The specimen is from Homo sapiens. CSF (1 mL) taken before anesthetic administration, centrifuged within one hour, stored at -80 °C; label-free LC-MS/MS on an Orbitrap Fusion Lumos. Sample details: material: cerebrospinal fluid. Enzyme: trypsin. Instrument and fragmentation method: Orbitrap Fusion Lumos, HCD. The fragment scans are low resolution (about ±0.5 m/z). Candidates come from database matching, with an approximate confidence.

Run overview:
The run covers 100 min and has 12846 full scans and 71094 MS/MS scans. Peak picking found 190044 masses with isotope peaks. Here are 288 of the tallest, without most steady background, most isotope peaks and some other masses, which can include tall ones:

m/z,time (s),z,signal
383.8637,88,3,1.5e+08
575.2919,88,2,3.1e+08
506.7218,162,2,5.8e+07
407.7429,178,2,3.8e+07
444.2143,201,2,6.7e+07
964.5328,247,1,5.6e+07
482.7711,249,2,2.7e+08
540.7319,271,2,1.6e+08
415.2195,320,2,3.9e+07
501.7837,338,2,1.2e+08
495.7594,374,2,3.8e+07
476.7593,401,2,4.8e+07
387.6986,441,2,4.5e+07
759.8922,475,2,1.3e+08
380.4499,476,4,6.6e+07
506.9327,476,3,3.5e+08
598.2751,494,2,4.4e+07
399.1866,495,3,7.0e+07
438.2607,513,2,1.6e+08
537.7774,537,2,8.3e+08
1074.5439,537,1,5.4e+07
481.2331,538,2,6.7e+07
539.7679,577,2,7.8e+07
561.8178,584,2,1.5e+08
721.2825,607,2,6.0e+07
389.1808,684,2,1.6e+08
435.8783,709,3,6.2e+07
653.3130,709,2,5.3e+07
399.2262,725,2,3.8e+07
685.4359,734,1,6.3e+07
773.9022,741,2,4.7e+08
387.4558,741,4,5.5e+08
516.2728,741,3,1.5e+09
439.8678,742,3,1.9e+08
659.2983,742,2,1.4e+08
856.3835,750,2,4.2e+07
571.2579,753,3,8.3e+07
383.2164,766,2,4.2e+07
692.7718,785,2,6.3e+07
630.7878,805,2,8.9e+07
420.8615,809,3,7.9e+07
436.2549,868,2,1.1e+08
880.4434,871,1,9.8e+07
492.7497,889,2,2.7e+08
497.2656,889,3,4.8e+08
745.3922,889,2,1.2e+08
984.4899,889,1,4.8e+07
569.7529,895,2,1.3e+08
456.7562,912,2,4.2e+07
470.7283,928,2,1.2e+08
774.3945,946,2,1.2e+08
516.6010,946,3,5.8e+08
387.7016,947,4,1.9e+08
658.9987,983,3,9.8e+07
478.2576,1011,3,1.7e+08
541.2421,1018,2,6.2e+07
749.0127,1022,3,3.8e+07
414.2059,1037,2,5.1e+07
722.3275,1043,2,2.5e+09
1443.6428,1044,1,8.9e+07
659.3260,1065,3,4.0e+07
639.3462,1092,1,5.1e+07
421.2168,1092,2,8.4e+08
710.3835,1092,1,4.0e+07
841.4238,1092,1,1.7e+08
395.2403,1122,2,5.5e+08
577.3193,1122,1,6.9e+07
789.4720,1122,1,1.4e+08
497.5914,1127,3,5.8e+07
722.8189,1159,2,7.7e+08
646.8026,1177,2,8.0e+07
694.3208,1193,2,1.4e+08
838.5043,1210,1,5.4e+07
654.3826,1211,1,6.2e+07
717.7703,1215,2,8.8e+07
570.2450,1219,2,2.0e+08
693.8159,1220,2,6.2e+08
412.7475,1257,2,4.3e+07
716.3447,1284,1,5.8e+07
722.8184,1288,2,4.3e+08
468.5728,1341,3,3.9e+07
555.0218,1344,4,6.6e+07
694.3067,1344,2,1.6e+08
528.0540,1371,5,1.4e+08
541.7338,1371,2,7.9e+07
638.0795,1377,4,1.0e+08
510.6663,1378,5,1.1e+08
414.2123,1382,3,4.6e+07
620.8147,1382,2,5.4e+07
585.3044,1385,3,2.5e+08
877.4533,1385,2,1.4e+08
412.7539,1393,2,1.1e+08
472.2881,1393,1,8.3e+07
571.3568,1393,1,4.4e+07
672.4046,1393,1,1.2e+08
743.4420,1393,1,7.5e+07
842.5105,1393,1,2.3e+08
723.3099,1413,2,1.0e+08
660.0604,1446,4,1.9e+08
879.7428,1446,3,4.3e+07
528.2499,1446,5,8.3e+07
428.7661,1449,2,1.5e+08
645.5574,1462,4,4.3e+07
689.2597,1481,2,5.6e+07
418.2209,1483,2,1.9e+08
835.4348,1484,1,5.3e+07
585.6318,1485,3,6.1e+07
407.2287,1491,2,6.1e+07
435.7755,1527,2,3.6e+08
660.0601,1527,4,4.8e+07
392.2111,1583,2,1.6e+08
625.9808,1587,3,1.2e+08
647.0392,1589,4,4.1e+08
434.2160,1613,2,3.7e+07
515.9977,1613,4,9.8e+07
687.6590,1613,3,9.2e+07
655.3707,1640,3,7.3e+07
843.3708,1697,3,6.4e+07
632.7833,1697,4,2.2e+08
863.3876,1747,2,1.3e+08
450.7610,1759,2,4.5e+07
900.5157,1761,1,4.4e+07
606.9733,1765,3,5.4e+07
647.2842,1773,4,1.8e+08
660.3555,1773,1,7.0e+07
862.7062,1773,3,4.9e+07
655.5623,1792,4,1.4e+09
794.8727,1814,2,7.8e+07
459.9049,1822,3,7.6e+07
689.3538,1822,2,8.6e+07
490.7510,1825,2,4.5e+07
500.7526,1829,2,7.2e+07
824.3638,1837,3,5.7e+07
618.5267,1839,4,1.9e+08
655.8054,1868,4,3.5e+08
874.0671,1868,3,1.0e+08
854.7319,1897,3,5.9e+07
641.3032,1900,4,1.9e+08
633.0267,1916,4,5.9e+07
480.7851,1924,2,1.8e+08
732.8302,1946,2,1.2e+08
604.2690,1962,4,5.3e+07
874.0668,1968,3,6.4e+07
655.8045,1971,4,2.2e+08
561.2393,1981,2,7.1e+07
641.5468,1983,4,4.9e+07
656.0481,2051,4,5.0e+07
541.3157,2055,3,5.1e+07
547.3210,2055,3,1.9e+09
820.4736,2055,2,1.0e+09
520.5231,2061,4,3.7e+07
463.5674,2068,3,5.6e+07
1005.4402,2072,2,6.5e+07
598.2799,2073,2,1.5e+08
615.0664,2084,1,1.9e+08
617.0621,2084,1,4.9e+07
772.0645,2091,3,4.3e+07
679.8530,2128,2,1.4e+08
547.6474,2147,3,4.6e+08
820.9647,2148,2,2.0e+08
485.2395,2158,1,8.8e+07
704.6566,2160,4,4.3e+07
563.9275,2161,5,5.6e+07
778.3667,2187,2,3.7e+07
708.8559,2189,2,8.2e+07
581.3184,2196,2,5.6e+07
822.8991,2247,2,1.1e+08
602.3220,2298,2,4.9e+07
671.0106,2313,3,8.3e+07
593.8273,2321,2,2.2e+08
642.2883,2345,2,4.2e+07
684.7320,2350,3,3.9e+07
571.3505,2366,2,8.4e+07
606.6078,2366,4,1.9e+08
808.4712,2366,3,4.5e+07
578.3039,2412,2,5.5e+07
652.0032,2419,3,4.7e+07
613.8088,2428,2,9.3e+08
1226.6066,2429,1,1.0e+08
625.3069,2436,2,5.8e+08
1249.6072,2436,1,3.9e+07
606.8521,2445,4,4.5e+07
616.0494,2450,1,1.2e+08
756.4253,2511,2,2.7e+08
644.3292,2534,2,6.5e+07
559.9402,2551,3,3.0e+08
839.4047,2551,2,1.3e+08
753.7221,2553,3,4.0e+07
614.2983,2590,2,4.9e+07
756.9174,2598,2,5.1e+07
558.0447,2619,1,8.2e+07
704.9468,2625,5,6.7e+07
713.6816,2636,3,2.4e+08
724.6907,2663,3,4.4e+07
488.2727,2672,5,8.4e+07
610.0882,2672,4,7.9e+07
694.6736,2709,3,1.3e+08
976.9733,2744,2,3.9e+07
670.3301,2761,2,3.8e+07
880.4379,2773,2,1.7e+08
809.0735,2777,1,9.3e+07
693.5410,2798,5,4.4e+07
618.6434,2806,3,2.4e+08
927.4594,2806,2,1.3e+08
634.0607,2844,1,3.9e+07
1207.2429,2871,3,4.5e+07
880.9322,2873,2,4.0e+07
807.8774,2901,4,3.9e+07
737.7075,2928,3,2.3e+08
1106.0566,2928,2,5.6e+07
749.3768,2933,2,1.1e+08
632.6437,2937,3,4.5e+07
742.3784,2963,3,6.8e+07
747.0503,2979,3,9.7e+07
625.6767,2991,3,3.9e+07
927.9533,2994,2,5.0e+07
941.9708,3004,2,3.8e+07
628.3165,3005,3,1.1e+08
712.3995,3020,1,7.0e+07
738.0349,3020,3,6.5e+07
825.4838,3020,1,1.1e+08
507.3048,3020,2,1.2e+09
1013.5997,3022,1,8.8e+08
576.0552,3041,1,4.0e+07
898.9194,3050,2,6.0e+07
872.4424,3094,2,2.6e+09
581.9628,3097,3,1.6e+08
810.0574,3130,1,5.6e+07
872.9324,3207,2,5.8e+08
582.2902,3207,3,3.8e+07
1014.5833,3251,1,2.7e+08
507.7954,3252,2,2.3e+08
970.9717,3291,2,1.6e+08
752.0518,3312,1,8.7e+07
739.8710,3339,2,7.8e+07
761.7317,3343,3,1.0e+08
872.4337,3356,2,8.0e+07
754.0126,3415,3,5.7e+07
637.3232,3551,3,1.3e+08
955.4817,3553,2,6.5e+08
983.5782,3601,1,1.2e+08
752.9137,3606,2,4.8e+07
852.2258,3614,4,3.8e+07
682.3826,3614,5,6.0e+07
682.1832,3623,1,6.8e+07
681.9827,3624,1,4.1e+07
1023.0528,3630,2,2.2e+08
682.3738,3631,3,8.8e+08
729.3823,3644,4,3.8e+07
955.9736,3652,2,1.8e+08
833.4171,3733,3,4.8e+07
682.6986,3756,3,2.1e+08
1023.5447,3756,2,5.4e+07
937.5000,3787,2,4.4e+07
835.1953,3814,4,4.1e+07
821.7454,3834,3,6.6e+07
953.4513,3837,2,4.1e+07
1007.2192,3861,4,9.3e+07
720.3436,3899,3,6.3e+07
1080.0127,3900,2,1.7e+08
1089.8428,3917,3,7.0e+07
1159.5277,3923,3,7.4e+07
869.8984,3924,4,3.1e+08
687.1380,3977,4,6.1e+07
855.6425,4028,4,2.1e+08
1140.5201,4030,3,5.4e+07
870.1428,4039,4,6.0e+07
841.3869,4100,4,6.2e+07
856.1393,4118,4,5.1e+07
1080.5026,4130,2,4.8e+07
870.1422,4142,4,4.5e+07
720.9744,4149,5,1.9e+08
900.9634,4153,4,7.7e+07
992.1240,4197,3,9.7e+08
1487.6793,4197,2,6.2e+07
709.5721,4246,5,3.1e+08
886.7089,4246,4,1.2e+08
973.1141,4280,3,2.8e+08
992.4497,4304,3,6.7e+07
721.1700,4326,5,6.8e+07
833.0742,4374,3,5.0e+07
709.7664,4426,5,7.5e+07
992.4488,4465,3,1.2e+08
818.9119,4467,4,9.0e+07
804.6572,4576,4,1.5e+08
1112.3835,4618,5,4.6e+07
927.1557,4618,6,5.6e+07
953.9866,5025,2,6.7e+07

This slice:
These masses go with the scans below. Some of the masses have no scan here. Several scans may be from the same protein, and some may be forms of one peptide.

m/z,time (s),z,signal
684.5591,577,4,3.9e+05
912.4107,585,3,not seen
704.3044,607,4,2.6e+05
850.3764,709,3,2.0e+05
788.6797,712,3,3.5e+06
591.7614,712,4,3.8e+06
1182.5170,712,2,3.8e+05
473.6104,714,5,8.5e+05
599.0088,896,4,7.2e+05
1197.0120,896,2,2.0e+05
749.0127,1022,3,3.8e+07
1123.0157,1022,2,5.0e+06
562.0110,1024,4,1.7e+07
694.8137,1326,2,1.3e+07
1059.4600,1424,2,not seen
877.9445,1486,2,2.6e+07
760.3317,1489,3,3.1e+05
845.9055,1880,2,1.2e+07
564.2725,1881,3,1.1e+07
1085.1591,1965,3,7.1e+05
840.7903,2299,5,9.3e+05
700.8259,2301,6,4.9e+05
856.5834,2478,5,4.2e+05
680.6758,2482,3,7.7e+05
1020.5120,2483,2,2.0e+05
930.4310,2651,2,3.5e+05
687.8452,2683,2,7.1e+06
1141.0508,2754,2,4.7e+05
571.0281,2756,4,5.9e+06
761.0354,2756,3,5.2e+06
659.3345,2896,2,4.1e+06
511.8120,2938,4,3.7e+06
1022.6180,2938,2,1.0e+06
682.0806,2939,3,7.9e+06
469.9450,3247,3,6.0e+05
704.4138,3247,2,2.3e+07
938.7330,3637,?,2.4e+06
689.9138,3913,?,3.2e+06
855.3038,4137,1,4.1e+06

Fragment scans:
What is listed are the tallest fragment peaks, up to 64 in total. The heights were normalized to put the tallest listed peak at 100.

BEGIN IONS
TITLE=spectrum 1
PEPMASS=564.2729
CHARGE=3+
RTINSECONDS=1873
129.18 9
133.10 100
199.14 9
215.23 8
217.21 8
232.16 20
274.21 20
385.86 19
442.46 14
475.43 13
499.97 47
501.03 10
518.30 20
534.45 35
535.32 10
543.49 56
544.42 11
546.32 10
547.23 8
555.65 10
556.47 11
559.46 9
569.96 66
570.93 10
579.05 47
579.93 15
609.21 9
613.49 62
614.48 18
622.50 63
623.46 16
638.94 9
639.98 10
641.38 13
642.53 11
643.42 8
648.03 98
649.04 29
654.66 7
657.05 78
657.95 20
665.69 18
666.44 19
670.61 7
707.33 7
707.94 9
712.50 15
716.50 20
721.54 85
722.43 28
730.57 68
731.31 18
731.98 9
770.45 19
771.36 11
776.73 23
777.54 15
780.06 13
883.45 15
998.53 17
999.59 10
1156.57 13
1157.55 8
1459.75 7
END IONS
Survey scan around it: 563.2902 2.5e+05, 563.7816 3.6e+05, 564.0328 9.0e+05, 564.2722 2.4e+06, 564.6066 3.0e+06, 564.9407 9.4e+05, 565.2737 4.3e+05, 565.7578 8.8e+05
Sequence: FRISHELDSASSEVN
Est. probability: 99%
From: Osteopontin (SPP1, P10451)
Ion assignments:
y1: 133.10
y2: 232.16
b5: 641.38
b6: 770.45
b6^2: 385.86
b7: 883.45
b7^2: 442.46
b8: 998.53
b8^2: 499.97
b9^2: 543.49
b10: 1156.57
b10^2: 579.05
b11^2: 622.50
b12^2: 665.69
b13: 1459.75
b13^2: 730.57
b14^2: 780.06
y2-17: 215.23
y5-17: 518.30
b9-18^2: 534.45
b10-18^2: 569.96
b11-18^2: 613.49
b12-18^2: 657.05
b13-18^2: 721.54
b6 iso1: 771.36
b8 iso1: 999.59
b10 iso1: 1157.55

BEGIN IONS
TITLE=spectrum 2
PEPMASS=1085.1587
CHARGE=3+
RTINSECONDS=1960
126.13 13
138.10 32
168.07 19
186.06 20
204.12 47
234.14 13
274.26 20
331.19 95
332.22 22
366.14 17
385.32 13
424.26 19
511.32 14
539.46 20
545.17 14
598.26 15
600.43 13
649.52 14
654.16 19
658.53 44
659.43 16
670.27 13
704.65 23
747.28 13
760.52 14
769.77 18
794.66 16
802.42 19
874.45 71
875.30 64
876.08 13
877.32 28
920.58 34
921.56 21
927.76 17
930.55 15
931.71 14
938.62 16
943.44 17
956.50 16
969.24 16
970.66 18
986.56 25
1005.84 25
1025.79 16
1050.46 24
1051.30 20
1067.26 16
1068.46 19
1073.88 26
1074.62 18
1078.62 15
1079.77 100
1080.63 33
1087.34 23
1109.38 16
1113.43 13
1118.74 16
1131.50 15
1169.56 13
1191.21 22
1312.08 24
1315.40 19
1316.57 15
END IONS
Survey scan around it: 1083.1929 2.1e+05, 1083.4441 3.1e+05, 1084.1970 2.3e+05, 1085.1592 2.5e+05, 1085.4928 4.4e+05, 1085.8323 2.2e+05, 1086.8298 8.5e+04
Sequence: [Gln->pyro-Glu]-QADSGSSEEKQNAVSSEETNDFKQETLPSK
Est. probability: 99%
From: a variant or close relative of Osteopontin (SPP1, P10451)
Ion assignments:
y2: 234.14
y3: 331.19
y5: 545.17
y7: 802.42
y8: 930.55
y9^2: 539.46
y12^2: 704.65
y15^2: 877.32
y16^2: 920.58
y18^2: 1005.84
b4: 385.32
b9: 874.45
b13: 1315.40
b13^2: 658.53
b7-18: 598.26
b11-17: 1113.43
b13 iso1: 1316.57

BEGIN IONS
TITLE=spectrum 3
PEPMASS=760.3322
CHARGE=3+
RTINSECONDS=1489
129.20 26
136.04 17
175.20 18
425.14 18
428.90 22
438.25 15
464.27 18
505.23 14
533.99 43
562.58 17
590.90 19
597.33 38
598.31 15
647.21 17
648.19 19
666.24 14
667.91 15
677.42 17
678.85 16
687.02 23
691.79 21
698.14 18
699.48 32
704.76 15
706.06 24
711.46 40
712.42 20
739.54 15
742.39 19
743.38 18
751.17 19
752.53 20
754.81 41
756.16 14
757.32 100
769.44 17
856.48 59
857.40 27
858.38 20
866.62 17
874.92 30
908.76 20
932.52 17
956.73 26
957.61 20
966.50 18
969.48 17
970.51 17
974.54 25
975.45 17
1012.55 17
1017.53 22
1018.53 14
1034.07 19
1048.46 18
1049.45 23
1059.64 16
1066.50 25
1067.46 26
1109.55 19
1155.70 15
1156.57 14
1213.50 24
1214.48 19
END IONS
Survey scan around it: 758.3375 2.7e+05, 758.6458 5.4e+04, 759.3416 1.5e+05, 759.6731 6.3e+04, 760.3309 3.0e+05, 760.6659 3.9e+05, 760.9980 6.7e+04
Sequence: YGKDSC[Carbamidomethyl]Q[Deamidated]GDSGGPLVC[Carbamidomethyl]GDHLR
Est. probability: 90%
From: Kallikrein-6 (KLK6, Q92876)
Ion assignments:
y5: 597.33
y6: 757.32
y7: 856.48
y7^2: 428.90
y8: 969.48
y9: 1066.50
y9^2: 533.99
y10^2: 562.58
y11^2: 590.90
y13^2: 691.79
y17^2: 908.76
b4: 464.27
b9: 1012.55
b12: 1213.50
y1 or b3^2: 175.20
b6 or y14-18^2: 711.46
y5 iso1: 598.31
y7 iso1: 857.40
b12 iso1: 1214.48

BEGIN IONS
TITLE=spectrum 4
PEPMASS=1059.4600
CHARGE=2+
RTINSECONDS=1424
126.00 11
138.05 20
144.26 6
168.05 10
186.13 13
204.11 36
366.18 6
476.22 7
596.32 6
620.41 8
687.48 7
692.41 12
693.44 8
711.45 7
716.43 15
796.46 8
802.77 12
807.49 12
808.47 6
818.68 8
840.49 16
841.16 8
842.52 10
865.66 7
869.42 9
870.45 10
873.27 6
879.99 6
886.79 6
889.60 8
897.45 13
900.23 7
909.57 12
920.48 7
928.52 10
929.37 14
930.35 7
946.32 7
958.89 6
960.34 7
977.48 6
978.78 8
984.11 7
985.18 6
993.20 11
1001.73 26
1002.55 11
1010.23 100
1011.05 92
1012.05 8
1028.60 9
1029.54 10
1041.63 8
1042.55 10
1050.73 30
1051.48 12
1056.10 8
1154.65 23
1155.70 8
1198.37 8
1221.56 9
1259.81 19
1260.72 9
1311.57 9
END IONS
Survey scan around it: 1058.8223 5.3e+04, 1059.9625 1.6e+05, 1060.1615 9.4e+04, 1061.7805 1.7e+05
Sequence: ANDESNEHSDVIDSQ[Deamidated]ELSK
Est. probability: 95%
From: Osteopontin (SPP1, P10451)
Ion assignments:
y4: 476.22
y6: 692.41
y7: 807.49
y8: 920.48
y11: 1221.56
y16^2: 909.57
b2: 186.13
b8: 897.45
b11: 1198.37
b12: 1311.57
b2-18: 168.05
a8: 869.42
parent-18^2: 1050.73
y7 iso1: 808.47

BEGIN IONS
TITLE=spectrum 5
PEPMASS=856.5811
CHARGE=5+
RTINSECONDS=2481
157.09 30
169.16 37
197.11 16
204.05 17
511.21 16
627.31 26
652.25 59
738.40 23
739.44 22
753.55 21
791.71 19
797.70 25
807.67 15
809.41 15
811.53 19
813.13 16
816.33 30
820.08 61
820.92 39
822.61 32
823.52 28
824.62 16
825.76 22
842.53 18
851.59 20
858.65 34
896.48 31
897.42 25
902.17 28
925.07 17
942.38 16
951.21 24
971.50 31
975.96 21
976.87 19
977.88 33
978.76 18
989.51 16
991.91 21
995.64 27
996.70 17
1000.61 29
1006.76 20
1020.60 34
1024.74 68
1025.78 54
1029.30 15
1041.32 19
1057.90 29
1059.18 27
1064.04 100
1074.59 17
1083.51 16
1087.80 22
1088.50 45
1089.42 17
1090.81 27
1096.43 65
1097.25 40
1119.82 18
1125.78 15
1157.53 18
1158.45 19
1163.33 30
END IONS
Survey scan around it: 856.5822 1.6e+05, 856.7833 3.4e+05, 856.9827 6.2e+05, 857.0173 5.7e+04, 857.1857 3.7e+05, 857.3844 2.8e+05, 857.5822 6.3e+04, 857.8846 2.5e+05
Sequence: AIPVAQDLNAPSDWDS[Phospho]RGKDSYETSQLDDQSAETHSHK
Est. probability: 20%
Close rivals: AIPVAQDLNAPS[Phospho]DWDSRGKDSYETSQLDDQSAETHSHK, 20%; AIPVAQDLNAPSDWDSRGKDSY[Phospho]ETSQLDDQSAETHSHK, 10%; AIPVAQDLNAPSDWDSRGKDS[Phospho]YETSQLDDQSAETHSHK, 5%
From: Osteopontin (SPP1, P10451), if the peptide is right
Ion assignments for the leading candidate:
y6: 738.40
y7: 809.41
y9: 1024.74
y15^2: 842.53
b11: 1090.81
y8 or y23^3: 896.48
y9 iso1: 1025.78

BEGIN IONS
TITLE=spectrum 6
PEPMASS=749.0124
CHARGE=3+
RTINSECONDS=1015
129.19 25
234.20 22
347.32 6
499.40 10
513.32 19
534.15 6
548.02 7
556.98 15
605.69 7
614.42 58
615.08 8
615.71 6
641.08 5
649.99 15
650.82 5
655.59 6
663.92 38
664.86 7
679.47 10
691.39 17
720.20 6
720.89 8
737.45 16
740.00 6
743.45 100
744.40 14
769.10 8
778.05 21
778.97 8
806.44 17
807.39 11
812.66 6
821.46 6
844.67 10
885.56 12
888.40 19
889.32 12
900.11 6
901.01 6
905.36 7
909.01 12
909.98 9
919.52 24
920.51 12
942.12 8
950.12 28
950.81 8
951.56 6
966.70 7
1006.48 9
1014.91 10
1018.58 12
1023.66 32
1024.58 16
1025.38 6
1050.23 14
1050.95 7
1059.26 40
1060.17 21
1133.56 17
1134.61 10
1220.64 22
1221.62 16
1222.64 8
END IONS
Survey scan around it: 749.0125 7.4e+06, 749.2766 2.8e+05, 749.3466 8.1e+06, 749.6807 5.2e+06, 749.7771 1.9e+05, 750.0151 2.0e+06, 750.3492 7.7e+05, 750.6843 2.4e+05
Sequence: KANDESNEHSDVIDSQELSK
Est. probability: 99%
From: Osteopontin (SPP1, P10451)
Ion assignments:
y2: 234.20
y3: 347.32
y6: 691.39
y7: 806.44
y8: 919.52
y9: 1018.58
y10: 1133.56
y11: 1220.64
y12^2: 679.47
y15^2: 844.67
y16^2: 909.01
y17^2: 966.70
y18^2: 1023.66
y19^2: 1059.26
b8: 888.40
b10^2: 556.98
b11^2: 614.42
b12^2: 663.92
b14^2: 778.05
b15^2: 821.46
b16^2: 885.56
b17^2: 950.12
b18^2: 1006.48
y1-18: 129.19
y16-18^2: 900.11
b14-18^2: 769.10
b19^2 or y19-18^2: 1050.23
y7 iso1: 807.39
b8 iso1: 889.32
y8 iso1: 920.51
y10 iso1: 1134.61
y11 iso1: 1221.62

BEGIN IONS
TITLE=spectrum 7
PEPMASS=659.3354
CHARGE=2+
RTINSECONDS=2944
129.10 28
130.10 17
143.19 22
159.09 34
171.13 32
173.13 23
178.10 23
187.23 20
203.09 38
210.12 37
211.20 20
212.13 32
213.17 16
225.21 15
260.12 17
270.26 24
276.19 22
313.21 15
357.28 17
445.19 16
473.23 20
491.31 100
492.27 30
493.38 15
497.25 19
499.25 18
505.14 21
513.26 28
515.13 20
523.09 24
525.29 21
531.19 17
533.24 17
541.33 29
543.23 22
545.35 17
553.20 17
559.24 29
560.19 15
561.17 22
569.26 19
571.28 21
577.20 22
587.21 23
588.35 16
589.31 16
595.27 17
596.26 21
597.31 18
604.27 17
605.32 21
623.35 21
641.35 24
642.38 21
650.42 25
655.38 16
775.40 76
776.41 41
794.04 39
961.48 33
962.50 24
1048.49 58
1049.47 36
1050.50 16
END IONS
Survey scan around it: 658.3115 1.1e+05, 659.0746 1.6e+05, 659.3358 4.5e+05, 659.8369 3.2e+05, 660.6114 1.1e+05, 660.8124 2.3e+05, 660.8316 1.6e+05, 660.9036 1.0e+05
Sequence: GLVSWGNIPCGSK
Est. probability: 99%
From: Kallikrein-6 (KLK6, Q92876)
Ion assignments:
y5: 491.31
y6: 604.27
y8: 775.40
y9: 961.48
y10: 1048.49
b2: 171.13
b3: 270.26
b4: 357.28
b5: 543.23
y1-18: 129.10
y5-18: 473.23
b5-18: 525.29
a2: 143.19
parent-18^2: 650.42
imm(W): 159.09
y5 iso1: 492.27
y8 iso1: 776.41
y9 iso1: 962.50
y10 iso1: 1049.47

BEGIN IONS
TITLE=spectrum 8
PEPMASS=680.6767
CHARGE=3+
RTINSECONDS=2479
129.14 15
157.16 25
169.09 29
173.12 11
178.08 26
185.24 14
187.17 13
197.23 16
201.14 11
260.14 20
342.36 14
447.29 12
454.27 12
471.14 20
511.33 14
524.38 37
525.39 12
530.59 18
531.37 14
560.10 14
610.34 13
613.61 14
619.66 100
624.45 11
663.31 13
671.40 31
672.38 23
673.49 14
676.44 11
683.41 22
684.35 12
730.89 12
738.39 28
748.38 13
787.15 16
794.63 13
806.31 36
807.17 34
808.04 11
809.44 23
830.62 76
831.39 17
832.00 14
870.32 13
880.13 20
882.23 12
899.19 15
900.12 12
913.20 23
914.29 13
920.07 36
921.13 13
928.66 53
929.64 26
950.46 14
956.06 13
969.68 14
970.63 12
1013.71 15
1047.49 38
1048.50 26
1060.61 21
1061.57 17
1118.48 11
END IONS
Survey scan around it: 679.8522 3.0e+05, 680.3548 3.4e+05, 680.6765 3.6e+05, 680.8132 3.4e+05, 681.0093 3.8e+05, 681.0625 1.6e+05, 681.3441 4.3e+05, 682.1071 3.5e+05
Sequence: AIPVAQDLNAPSDWDSRGK
Est. probability: 99%
From: Osteopontin (SPP1, P10451)
Ion assignments:
y4: 447.29
y6: 748.38
y8: 950.46
y9: 1047.49
y9^2: 524.38
y10: 1118.48
y10^2: 560.10
y14^3: 530.59
y15^2: 830.62
y16^2: 880.13
y17^2: 928.66
y17^3: 619.66
b2: 185.24
y1-18: 129.14
y2-17: 187.17
b16-18^2: 832.00
a2: 157.16
y13^2 or b14-18^2: 730.89
y9 iso1: 1048.50

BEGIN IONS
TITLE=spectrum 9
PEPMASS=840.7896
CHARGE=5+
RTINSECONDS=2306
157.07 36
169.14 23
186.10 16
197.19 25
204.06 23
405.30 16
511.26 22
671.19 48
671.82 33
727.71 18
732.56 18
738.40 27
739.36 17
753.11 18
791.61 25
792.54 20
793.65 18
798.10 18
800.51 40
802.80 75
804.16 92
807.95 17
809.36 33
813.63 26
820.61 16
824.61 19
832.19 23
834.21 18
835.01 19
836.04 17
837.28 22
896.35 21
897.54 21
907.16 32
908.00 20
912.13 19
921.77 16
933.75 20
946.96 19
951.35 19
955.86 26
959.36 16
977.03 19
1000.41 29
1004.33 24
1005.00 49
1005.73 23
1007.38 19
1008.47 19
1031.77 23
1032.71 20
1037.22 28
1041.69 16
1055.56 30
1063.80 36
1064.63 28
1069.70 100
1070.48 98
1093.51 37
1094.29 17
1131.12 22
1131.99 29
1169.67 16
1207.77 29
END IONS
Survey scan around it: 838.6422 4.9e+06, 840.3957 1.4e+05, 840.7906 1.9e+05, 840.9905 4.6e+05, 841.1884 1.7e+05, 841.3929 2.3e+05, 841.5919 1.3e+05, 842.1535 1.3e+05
Sequence: AIPVAQDLNAPSDWDSRGKDSYETSQLDDQSAETHSHK isolated at M+1
Est. probability: 60%
Close rivals: AIPVAQDLN[Deamidated]APSDWDSRGKDSYETSQLDDQSAETHSHK, 10%
From: Osteopontin (SPP1, P10451), if the peptide is right
Ion assignments for the leading candidate:
y3^2: 186.10
y6: 738.40
y7: 809.36
y8: 896.35
y16^2: 907.16
y29^3: 1093.51
y9-17: 1007.38
a2: 157.07
b31^3 or y30^3: 1131.12
parent-18^5: 837.28
y6 iso1: 739.36

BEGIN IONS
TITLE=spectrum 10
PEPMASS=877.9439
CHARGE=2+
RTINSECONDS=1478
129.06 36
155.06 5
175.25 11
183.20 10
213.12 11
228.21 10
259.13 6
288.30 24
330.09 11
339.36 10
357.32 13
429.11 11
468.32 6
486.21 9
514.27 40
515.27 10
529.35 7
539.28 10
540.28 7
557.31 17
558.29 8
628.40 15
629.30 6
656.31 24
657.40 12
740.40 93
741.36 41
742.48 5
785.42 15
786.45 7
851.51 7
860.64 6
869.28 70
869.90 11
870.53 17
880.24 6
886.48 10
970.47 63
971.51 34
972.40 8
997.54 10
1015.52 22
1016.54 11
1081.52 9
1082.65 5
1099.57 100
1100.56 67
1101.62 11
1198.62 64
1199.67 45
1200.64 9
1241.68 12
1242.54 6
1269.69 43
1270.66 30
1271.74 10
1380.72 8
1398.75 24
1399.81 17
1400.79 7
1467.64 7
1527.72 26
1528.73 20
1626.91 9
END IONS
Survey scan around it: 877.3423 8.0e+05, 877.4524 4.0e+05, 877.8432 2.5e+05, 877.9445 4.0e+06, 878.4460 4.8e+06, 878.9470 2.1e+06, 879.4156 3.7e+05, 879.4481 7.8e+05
Sequence: no reliable match

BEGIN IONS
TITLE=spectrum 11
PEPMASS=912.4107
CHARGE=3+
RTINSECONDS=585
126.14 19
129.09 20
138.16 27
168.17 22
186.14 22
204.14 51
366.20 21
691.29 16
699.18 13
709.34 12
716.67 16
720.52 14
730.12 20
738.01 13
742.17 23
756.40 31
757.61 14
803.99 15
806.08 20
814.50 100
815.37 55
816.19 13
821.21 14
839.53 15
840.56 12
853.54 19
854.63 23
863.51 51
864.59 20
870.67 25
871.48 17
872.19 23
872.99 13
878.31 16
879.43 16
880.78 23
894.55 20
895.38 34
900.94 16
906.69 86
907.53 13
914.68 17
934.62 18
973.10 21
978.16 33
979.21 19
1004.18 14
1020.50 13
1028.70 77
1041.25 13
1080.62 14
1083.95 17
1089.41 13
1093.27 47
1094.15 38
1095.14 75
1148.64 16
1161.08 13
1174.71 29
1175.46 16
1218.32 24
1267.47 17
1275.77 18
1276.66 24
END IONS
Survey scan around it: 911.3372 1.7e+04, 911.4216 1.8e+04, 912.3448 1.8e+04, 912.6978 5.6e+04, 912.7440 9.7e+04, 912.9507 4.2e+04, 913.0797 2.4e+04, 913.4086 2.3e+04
Sequence: GKDSYETSQLDDQ[Deamidated]SAETHSHKQSR
Est. probability: 90%
From: Osteopontin (SPP1, P10451)
Ion assignments:
y6: 742.17
y7: 879.43
y11: 1267.47
y12^2: 699.18
y13^2: 756.40
y15^2: 870.67
y16^2: 934.62
y17^2: 978.16
y18^2: 1028.70
y19^2: 1093.27
y20^2: 1174.71
y21^2: 1218.32
y22^2: 1275.77
b2: 186.14
b16^2: 878.31
b19^2: 1041.25
b23^3: 854.63
b2-18: 168.17
parent-18^3: 906.69

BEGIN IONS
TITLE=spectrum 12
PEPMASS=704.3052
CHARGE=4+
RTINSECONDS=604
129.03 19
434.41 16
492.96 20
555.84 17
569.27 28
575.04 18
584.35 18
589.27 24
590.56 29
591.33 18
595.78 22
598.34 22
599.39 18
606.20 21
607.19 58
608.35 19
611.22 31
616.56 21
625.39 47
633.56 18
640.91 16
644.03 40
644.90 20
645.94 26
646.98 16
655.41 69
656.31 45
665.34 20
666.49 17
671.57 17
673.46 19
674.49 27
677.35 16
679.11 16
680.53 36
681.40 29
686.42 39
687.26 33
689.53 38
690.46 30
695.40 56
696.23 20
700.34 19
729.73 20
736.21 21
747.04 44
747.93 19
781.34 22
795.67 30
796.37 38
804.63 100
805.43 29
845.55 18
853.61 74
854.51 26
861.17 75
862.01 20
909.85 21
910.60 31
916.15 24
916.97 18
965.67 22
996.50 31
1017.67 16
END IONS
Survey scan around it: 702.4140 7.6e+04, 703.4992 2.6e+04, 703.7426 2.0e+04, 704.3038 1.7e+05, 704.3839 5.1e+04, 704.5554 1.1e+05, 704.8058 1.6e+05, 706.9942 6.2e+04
Sequence: GKDSYETSQLDDQSAETHSHKQS[Phospho]R
Est. probability: 45%
Close rivals: GKDSYETSQLDDQS[Phospho]AETHSHKQSR, 25%; GKDSYETSQLDDQSAETHS[Phospho]HKQSR, 15%
From: Osteopontin (SPP1, P10451)
Ion assignments for the leading candidate:
y4: 598.34
y11^2: 674.49
y13^2: 795.67
y14^2: 853.61
y15^2: 909.85
y15^3: 607.19
y17^2: 1017.67
b7: 781.34
b9: 996.50
y12-98^2: 689.53
y13-98^2: 747.04
y14-98^2 or b15-18^2: 804.63

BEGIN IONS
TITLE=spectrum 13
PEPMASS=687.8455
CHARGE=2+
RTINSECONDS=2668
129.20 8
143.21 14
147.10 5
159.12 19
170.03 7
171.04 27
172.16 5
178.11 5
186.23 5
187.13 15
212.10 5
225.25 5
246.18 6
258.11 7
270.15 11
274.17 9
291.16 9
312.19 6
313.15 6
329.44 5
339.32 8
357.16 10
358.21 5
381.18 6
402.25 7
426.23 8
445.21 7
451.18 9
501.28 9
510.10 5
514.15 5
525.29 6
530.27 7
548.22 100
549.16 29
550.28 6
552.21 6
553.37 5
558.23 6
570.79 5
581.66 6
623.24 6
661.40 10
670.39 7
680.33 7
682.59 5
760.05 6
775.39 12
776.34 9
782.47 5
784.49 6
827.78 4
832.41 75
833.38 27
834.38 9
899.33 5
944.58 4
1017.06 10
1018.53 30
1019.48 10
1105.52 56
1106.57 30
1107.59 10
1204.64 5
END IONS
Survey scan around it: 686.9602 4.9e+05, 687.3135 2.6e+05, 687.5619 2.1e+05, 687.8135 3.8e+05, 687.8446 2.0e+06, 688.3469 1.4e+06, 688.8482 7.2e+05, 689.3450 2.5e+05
Compared with scan 7, this peptide measures about 57.02 Da heavier. Shared peaks include that scan's b2, b3 and b4. Moved by the same mass: scan 7's y5 to 548.22, y6 to 661.40, y8 to 832.41, y9 to 1018.53, y10 to 1105.52.
Sequence: GLVSWGNIPC[Carbamidomethyl]GSK
Est. probability: 99%
From: Kallikrein-6 (KLK6, Q92876)
Ion assignments:
y1: 147.10
y3: 291.16
y4: 451.18
y5: 548.22
y6: 661.40
y7: 775.39
y8: 832.41
y9: 1018.53
y10: 1105.52
y11: 1204.64
b2: 171.04
b3: 270.15
b4: 357.16
y3-17: 274.17
y5-18: 530.27
b4-18: 339.32
b5-18: 525.29
a2: 143.21
imm(W): 159.12
y5 iso1: 549.16
y8 iso1: 833.38
y9 iso1: 1019.48
y10 iso1: 1106.57

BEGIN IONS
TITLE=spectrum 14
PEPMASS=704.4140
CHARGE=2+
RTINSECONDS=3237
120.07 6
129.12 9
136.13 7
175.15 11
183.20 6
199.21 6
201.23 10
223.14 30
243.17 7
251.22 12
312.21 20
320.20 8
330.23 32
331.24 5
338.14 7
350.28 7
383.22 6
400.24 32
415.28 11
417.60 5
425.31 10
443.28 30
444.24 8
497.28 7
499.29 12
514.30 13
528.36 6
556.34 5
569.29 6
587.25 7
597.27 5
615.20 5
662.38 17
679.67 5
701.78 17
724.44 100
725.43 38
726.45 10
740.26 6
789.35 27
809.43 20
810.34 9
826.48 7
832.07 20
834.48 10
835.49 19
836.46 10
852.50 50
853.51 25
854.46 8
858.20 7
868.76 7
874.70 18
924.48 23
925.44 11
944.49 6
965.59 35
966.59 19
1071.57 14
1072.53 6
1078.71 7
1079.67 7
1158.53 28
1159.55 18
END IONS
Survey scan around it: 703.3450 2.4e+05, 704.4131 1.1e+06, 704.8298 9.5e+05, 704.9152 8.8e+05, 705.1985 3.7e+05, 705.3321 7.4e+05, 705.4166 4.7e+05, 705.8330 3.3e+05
Sequence: LSELIQPLPLER
Est. probability: 99%
From: Kallikrein-6 (KLK6, Q92876)
Ion assignments:
y1: 175.15
y4: 514.30
y6: 724.44
y7: 852.50
y8: 965.59
y9: 1078.71
b2: 201.23
b3: 330.23
b4: 443.28
b5: 556.34
y3-17: 400.24
y4-17: 497.28
y7-18: 834.48
y7-17: 835.49
b2-18: 183.20
b3-18: 312.21
b4-18: 425.31
a4: 415.28
a5: 528.36
b4 iso1: 444.24
y6 iso1: 725.43
y7-17 iso1: 836.46
y7 iso1: 853.51
y8 iso1: 966.59

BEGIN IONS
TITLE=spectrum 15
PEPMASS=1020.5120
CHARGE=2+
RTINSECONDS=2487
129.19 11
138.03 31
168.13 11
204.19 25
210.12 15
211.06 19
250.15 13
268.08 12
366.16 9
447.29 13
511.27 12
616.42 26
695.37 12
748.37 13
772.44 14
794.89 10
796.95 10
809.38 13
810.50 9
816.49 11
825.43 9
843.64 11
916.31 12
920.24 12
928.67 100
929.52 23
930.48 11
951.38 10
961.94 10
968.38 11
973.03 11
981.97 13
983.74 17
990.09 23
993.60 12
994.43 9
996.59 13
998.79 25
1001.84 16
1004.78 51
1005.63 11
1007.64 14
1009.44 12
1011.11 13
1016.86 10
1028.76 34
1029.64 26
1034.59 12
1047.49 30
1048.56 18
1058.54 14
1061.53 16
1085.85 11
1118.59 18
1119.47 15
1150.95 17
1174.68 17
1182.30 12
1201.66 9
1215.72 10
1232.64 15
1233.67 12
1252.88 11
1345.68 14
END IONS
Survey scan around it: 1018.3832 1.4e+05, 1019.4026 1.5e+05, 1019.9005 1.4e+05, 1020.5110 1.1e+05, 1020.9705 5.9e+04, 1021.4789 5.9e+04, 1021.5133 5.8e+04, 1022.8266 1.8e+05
The same neutral mass as scan 8, at another charge and at about the same time. Recurring here: scan 8's y4, y6, y9, y10 and y17^2.
Sequence: AIPVAQDLNAPSDWDSRGK
Est. probability: 99%
From: Osteopontin (SPP1, P10451)
Ion assignments:
y2: 204.19
y4: 447.29
y6: 748.37
y9: 1047.49
y10: 1118.59
y11: 1232.64
y12: 1345.68
y14^2: 794.89
y17^2: 928.67
b7: 695.37
b10: 993.60
y1-18: 129.19
b10 iso1: 994.43
y9 iso1: 1048.56
y10 iso1: 1119.47
y11 iso1: 1233.67

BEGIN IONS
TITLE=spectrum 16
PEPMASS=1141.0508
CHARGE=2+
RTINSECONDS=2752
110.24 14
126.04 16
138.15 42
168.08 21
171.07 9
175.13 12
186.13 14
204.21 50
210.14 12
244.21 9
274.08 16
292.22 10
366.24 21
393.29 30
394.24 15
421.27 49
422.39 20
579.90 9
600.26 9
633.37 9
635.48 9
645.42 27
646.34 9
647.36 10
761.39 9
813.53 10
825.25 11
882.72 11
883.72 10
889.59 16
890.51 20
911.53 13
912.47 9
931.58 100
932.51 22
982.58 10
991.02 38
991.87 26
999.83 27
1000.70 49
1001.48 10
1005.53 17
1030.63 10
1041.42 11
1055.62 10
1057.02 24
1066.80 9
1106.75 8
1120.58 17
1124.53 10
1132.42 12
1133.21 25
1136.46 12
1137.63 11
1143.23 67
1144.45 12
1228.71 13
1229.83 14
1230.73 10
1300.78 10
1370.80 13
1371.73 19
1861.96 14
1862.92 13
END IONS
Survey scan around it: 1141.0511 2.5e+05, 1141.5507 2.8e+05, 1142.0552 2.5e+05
Sequence: AVIHPDYDAASHDQ[Deamidated]DIMLLR
Est. probability: 85%
From: Kallikrein-6 (KLK6, Q92876)
Ion assignments:
y1: 175.13
y5: 645.42
y7: 889.59
y10: 1228.71
y12: 1370.80
y14^2: 825.25
y15^2: 882.72
y17^2: 999.83
b2: 171.07
b4: 421.27
b6: 633.37
b8: 911.53
b9: 982.58
b14^2: 761.39
y9-17: 1124.53
a4: 393.29
imm(H): 110.24
y5 iso1: 646.34
b8 iso1: 912.47

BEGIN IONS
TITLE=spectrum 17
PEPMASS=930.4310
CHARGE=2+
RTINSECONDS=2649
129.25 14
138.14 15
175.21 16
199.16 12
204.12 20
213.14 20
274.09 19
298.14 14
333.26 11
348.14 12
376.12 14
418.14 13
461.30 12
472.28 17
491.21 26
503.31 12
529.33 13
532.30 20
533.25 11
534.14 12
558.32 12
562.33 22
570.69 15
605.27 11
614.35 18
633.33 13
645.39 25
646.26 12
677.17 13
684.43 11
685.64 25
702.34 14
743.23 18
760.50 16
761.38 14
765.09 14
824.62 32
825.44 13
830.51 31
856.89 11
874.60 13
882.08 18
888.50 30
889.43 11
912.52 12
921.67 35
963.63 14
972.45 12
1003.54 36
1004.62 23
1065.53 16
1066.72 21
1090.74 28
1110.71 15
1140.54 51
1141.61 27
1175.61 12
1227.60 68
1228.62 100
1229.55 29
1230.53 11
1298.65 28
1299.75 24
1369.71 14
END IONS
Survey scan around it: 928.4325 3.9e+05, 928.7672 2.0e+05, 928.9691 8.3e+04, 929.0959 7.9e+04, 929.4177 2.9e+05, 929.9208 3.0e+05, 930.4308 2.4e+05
Against scan 16, the neutral mass is about 421.24 Da lighter. Shared peaks include that scan's y1 and y5. Moved by the same mass, divided by the ion's charge: scan 16's y14^2 to 614.35 (y10^2 here).
Sequence: PDYDAASHDQDIMLLR
Est. probability: 99%
From: Kallikrein-6 (KLK6, Q92876)
Ion assignments:
y1: 175.21
y4: 532.30
y5: 645.39
y6: 760.50
y7: 888.50
y8: 1003.54
y9: 1140.54
y10: 1227.60
y10^2: 614.35
y11: 1298.65
y12: 1369.71
y12^2: 685.64
y14^2: 824.62
y15^2: 882.08
b2: 213.14
b3: 376.12
b4: 491.21
b6: 633.33
b9: 972.45
b7-18: 702.34
a3: 348.14
a5: 534.14
a6: 605.27
parent-18^2: 921.67
y5 iso1: 646.26
y7 iso1: 889.43
y8 iso1: 1004.62
y9 iso1: 1141.61
y11 iso1: 1299.75

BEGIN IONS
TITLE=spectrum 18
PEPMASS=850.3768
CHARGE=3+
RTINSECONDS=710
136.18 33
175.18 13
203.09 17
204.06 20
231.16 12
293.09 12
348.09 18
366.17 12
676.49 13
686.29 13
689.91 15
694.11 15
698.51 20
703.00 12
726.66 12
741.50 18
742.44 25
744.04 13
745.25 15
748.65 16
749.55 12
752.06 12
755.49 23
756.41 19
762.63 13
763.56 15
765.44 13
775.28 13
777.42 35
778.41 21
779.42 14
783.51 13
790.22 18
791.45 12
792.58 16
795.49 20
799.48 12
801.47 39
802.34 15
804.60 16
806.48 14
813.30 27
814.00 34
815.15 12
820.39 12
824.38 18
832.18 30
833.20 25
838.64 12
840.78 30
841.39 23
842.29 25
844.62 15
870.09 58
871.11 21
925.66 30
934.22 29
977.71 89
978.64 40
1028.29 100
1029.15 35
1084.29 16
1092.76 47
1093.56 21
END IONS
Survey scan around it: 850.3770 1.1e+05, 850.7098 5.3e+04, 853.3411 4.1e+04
Relative to scan 11, the neutral mass is about 186.10 Da lighter. The peaks in common include that scan's y6, y16^2, y17^2 and y18^2. Moved by the same mass, divided by the ion's charge: that scan's b23^3 to 792.58 (b21^3 here).
Sequence: DSYETSQLDDQSAETHSHKQSR
Est. probability: 99%
From: Osteopontin (SPP1, P10451)
Ion assignments:
y1: 175.18
y6: 742.44
y12^2: 698.51
y14^2: 813.30
y15^2: 870.09
y16^2: 934.22
y17^2: 977.71
y18^2: 1028.29
y19^2: 1092.76
b2: 203.09
b3: 366.17
b20^3: 763.56
b21^3: 792.58
b3-18: 348.09
b12-18^2: 676.49
parent-18^3: 844.62
imm(Y): 136.18

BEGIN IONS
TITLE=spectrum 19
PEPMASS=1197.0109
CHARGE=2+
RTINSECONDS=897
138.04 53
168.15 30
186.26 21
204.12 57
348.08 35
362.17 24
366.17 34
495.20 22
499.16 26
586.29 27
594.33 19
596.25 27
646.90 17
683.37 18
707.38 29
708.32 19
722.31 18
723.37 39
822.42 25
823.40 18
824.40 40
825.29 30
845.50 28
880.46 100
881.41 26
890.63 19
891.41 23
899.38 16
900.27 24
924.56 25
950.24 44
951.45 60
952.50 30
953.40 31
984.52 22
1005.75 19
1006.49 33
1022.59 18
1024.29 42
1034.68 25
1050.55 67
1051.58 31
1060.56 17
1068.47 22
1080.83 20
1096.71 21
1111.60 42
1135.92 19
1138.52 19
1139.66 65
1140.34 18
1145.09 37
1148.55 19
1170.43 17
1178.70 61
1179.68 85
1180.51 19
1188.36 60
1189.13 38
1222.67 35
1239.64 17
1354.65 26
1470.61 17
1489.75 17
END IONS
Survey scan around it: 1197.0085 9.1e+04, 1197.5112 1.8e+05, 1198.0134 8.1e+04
Relative to scan 18, this peptide measures about 156.10 Da lighter. Recurring here: scan 18's b3. Moved by the same mass, divided by the ion's charge: that scan's y6 to 586.29 (y5 here), y17^2 to 899.38 (y16^2 here), y18^2 to 950.24 (y17^2 here).
Sequence: DSYETSQLDDQSAETHSHKQS
Est. probability: 99%
From: Osteopontin (SPP1, P10451)
Ion assignments:
y3: 362.17
y4: 499.16
y5: 586.29
y6: 723.37
y7: 824.40
y8: 953.40
y9: 1024.29
y10: 1111.60
y11: 1239.64
y12: 1354.65
y16^2: 899.38
y17^2: 950.24
y20^2: 1139.66
b3: 366.17
b4: 495.20
b5: 596.25
b6: 683.37
y9-18: 1006.49
b3-18: 348.08
parent-18^2: 1188.36

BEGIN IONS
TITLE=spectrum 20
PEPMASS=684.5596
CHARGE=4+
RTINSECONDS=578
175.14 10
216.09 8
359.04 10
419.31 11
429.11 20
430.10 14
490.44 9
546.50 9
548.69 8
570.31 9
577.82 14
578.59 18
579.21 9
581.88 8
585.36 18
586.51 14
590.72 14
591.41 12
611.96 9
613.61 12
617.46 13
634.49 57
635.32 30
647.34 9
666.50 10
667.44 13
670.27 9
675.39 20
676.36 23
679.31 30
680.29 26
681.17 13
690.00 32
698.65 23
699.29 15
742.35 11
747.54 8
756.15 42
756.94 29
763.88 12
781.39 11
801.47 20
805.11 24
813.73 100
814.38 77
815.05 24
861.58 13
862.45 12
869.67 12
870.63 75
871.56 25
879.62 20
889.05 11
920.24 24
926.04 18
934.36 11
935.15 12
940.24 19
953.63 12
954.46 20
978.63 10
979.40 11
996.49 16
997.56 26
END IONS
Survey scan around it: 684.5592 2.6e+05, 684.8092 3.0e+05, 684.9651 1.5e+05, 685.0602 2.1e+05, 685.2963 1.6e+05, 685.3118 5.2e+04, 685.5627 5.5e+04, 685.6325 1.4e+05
The same neutral mass as scan 11, at another charge and at about the same time. The peaks in common include that scan's y6, y7, y13^2, y15^2 and y16^2.
Sequence: GKDSYETSQLDDQ[Deamidated]SAETHSHKQSR
Est. probability: 90%
From: Osteopontin (SPP1, P10451)
Ion assignments:
y1: 175.14
y6: 742.35
y7: 879.62
y11^2: 634.49
y13^2: 756.15
y15^2: 870.63
y16^2: 934.36
b7: 781.39
b9: 996.49
b12^2: 670.27
b18^2: 997.56
y12-18^2: 690.00
b9-17: 979.40
y14^2 or b15^2: 813.73

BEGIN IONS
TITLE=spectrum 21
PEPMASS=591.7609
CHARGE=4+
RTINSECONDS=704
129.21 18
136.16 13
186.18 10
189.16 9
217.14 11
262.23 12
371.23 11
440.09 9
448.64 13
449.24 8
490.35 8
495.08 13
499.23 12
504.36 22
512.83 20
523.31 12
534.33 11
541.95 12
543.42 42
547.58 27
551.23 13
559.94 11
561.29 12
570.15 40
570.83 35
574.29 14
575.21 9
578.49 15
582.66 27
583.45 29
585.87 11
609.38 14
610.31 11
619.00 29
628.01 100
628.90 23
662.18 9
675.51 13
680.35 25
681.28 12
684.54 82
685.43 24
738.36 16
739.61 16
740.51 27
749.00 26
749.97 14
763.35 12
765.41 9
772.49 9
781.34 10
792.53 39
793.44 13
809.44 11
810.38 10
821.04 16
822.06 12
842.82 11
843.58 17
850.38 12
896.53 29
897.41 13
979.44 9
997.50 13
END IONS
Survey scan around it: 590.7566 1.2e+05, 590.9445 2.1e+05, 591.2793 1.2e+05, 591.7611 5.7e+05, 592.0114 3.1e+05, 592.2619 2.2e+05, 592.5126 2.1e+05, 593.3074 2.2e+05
Compared with scan 20, this peptide measures about 371.19 Da lighter. Recurring here: that scan's b7. Moved by the same mass, divided by the ion's charge: that scan's y6 to 371.23 (y3 here), y13^2 to 570.15 (y10^2 here), y15^2 to 684.54 (y12^2 here), y16^2 to 749.00 (y13^2 here).
Sequence: GKDSYETSQ[Deamidated]LDDQSAETHSHK
Est. probability: 95%
From: Osteopontin (SPP1, P10451)
Ion assignments:
y3: 371.23
y5: 609.38
y6: 738.36
y7: 809.44
y8: 896.53
y10^2: 570.15
y11^2: 628.01
y12^2: 684.54
y13^2: 749.00
y14^2: 792.53
y15^2: 842.82
b2: 186.18
b5: 551.23
b6: 680.35
b7: 781.34
b9^2: 499.23
b7-18: 763.35
b8-18: 850.38
b9-18: 979.44
b9 or b18^2: 997.50
imm(Y): 136.16
b6 iso1: 681.28
y8 iso1: 897.41

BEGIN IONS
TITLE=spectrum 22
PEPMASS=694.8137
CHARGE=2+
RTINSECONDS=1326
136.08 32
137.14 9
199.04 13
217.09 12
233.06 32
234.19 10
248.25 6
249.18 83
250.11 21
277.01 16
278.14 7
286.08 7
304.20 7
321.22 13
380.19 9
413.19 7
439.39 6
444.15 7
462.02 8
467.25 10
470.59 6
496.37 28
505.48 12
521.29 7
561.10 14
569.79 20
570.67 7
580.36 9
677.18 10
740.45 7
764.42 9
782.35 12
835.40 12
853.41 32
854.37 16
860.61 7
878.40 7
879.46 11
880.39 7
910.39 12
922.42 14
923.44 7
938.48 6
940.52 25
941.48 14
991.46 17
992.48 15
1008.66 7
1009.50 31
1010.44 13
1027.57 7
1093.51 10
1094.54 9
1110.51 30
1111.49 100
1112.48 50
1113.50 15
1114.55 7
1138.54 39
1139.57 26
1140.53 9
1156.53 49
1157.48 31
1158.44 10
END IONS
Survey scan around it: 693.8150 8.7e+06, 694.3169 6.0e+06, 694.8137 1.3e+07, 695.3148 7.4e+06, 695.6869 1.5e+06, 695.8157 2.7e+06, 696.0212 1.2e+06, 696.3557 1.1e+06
Sequence: ISHELDSASSEVN[Deamidated]
Est. probability: 98%
From: Osteopontin (SPP1, P10451)
Ion assignments:
y2: 233.06
y9: 922.42
b4: 467.25
b5: 580.36
b7: 782.35
b8: 853.41
b9: 940.52
b10: 1027.57
b11: 1156.53
b3-17: 321.22
b7-18: 764.42
b8-18: 835.40
b10-18: 1009.50
b11-18: 1138.54
b8 iso1: 854.37
b9 iso1: 941.48
b10-18 iso1: 1010.44
b11-18 iso1: 1139.57
b11 iso1: 1157.48

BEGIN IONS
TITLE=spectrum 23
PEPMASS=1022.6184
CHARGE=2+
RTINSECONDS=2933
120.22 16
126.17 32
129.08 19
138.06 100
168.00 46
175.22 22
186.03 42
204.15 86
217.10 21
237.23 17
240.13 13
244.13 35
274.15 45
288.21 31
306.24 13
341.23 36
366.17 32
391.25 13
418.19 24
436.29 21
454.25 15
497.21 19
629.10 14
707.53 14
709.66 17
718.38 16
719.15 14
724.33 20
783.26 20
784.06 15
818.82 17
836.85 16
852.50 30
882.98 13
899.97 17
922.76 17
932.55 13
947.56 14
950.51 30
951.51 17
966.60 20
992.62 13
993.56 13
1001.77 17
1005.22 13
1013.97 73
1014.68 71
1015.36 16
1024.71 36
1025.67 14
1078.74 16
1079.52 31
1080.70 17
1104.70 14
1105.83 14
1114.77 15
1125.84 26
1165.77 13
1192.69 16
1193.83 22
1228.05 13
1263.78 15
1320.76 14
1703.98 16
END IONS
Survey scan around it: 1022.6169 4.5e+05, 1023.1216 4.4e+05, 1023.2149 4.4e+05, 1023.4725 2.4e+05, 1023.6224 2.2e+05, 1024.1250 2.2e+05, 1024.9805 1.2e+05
Relative to scan 14, this peptide measures about 636.41 Da heavier. Recurring here: that scan's y1, y6, y7 and y9. Shifted by that mass: that scan's b3 to 966.60 (b9 here), b4 to 1079.52 (b10 here), b5 to 1192.69 (b11 here).
Sequence: LARPAKLSELIQPLPLER
Est. probability: 90%
From: Kallikrein-6 (KLK6, Q92876)
Ion assignments:
y1: 175.22
y6: 724.33
y7: 852.50
y9: 1078.74
y15: 1703.98
b3: 341.23
b9: 966.60
b10: 1079.52
b11: 1192.69
b12: 1320.76
b13^2: 709.66
y4-17: 497.21
y6-17: 707.53
y8-18: 947.56
parent-18^2: 1013.97
b10 iso1: 1080.70

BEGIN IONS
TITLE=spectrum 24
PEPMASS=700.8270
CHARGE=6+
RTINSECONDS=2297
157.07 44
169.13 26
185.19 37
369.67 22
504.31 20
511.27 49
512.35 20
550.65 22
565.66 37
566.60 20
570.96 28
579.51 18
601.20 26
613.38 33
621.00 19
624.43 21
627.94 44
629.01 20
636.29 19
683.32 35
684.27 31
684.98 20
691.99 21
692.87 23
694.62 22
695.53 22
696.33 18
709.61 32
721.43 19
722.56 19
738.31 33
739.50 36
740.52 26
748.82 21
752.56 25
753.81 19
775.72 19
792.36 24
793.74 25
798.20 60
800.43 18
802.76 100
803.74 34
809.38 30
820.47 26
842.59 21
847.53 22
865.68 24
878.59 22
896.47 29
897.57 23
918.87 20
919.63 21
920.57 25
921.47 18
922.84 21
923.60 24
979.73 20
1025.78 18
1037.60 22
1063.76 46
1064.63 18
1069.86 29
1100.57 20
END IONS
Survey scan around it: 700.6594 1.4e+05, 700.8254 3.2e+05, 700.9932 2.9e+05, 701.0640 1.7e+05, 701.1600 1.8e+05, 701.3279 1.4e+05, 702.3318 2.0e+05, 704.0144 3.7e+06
Sequence: AIPVAQDLNAPSDWDSRGKDSYETSQLDDQSAETHSHK isolated at M+1
Est. probability: 80%
From: Osteopontin (SPP1, P10451), if the peptide is right
Ion assignments:
y6: 738.31
y6^2: 369.67
y7: 809.38
y8: 896.47
y11^2: 627.94
y15^2: 842.59
b2: 185.19
b7: 695.53
b17^2: 918.87
a2: 157.07

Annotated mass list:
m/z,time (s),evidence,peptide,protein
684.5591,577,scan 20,GKDSYETSQLDDQ[Deamidated]SAETHSHKQSR,SPP1
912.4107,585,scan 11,GKDSYETSQLDDQ[Deamidated]SAETHSHKQSR,SPP1
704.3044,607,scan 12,GKDSYETSQLDDQSAETHSHKQS[Phospho]R (site uncertain),SPP1
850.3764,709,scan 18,DSYETSQLDDQSAETHSHKQSR,SPP1
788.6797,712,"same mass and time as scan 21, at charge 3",GKDSYETSQ[Deamidated]LDDQSAETHSHK,SPP1
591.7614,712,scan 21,GKDSYETSQ[Deamidated]LDDQSAETHSHK,SPP1
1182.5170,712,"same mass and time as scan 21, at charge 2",GKDSYETSQ[Deamidated]LDDQSAETHSHK,SPP1
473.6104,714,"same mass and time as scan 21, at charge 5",GKDSYETSQ[Deamidated]LDDQSAETHSHK,SPP1
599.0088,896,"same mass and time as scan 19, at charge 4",DSYETSQLDDQSAETHSHKQS,SPP1
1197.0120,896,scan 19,DSYETSQLDDQSAETHSHKQS,SPP1
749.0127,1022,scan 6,KANDESNEHSDVIDSQELSK,SPP1
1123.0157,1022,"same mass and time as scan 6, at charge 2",KANDESNEHSDVIDSQELSK,SPP1
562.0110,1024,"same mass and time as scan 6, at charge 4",KANDESNEHSDVIDSQELSK,SPP1
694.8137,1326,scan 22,ISHELDSASSEVN[Deamidated],SPP1
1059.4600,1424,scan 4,ANDESNEHSDVIDSQ[Deamidated]ELSK,SPP1
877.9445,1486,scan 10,unlabelled,-
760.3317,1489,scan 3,YGKDSC[Carbamidomethyl]Q[Deamidated]GDSGGPLVC[Carbamidomethyl]GDHLR,KLK6
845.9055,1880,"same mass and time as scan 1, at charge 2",FRISHELDSASSEVN,SPP1
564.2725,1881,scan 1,FRISHELDSASSEVN,SPP1
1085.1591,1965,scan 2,[Gln->pyro-Glu]-QADSGSSEEKQNAVSSEETNDFKQETLPSK,a variant or close relative of SPP1
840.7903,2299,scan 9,AIPVAQDLNAPSDWDSRGKDSYETSQLDDQSAETHSHK isolated at M+1 (uncertain),"SPP1, if the peptide is right"
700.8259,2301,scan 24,AIPVAQDLNAPSDWDSRGKDSYETSQLDDQSAETHSHK isolated at M+1 (uncertain),"SPP1, if the peptide is right"
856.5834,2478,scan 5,AIPVAQDLNAPSDWDS[Phospho]RGKDSYETSQLDDQSAETHSHK (only a guess),"SPP1, if the peptide is right"
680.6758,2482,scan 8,AIPVAQDLNAPSDWDSRGK,SPP1
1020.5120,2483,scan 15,AIPVAQDLNAPSDWDSRGK,SPP1
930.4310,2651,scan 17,PDYDAASHDQDIMLLR,KLK6
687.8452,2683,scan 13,GLVSWGNIPC[Carbamidomethyl]GSK,KLK6
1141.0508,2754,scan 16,AVIHPDYDAASHDQ[Deamidated]DIMLLR,KLK6
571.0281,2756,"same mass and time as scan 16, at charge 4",AVIHPDYDAASHDQ[Deamidated]DIMLLR,KLK6
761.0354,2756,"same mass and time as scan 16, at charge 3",AVIHPDYDAASHDQ[Deamidated]DIMLLR,KLK6
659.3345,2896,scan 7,GLVSWGNIPCGSK,KLK6
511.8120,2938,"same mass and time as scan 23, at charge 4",LARPAKLSELIQPLPLER,KLK6
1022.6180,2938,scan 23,LARPAKLSELIQPLPLER,KLK6
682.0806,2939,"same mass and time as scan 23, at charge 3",LARPAKLSELIQPLPLER,KLK6
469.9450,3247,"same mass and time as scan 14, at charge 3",LSELIQPLPLER,KLK6
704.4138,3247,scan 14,LSELIQPLPLER,KLK6
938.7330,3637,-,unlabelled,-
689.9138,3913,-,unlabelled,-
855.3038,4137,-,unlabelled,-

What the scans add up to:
- Scans 1, 2, 4, 6, 8, 11, 12, 15, 18, 19, 20, 21 and 22: 10 peptides of Osteopontin (SPP1, P10451) or of its close relatives. Scans 5, 9 and 24 may belong here too.
- Scans 3, 7, 13, 14, 16, 17 and 23: 6 peptides of Kallikrein-6 (KLK6, Q92876). These scans cover residues 92-129 and 188-221 of its 244 residues.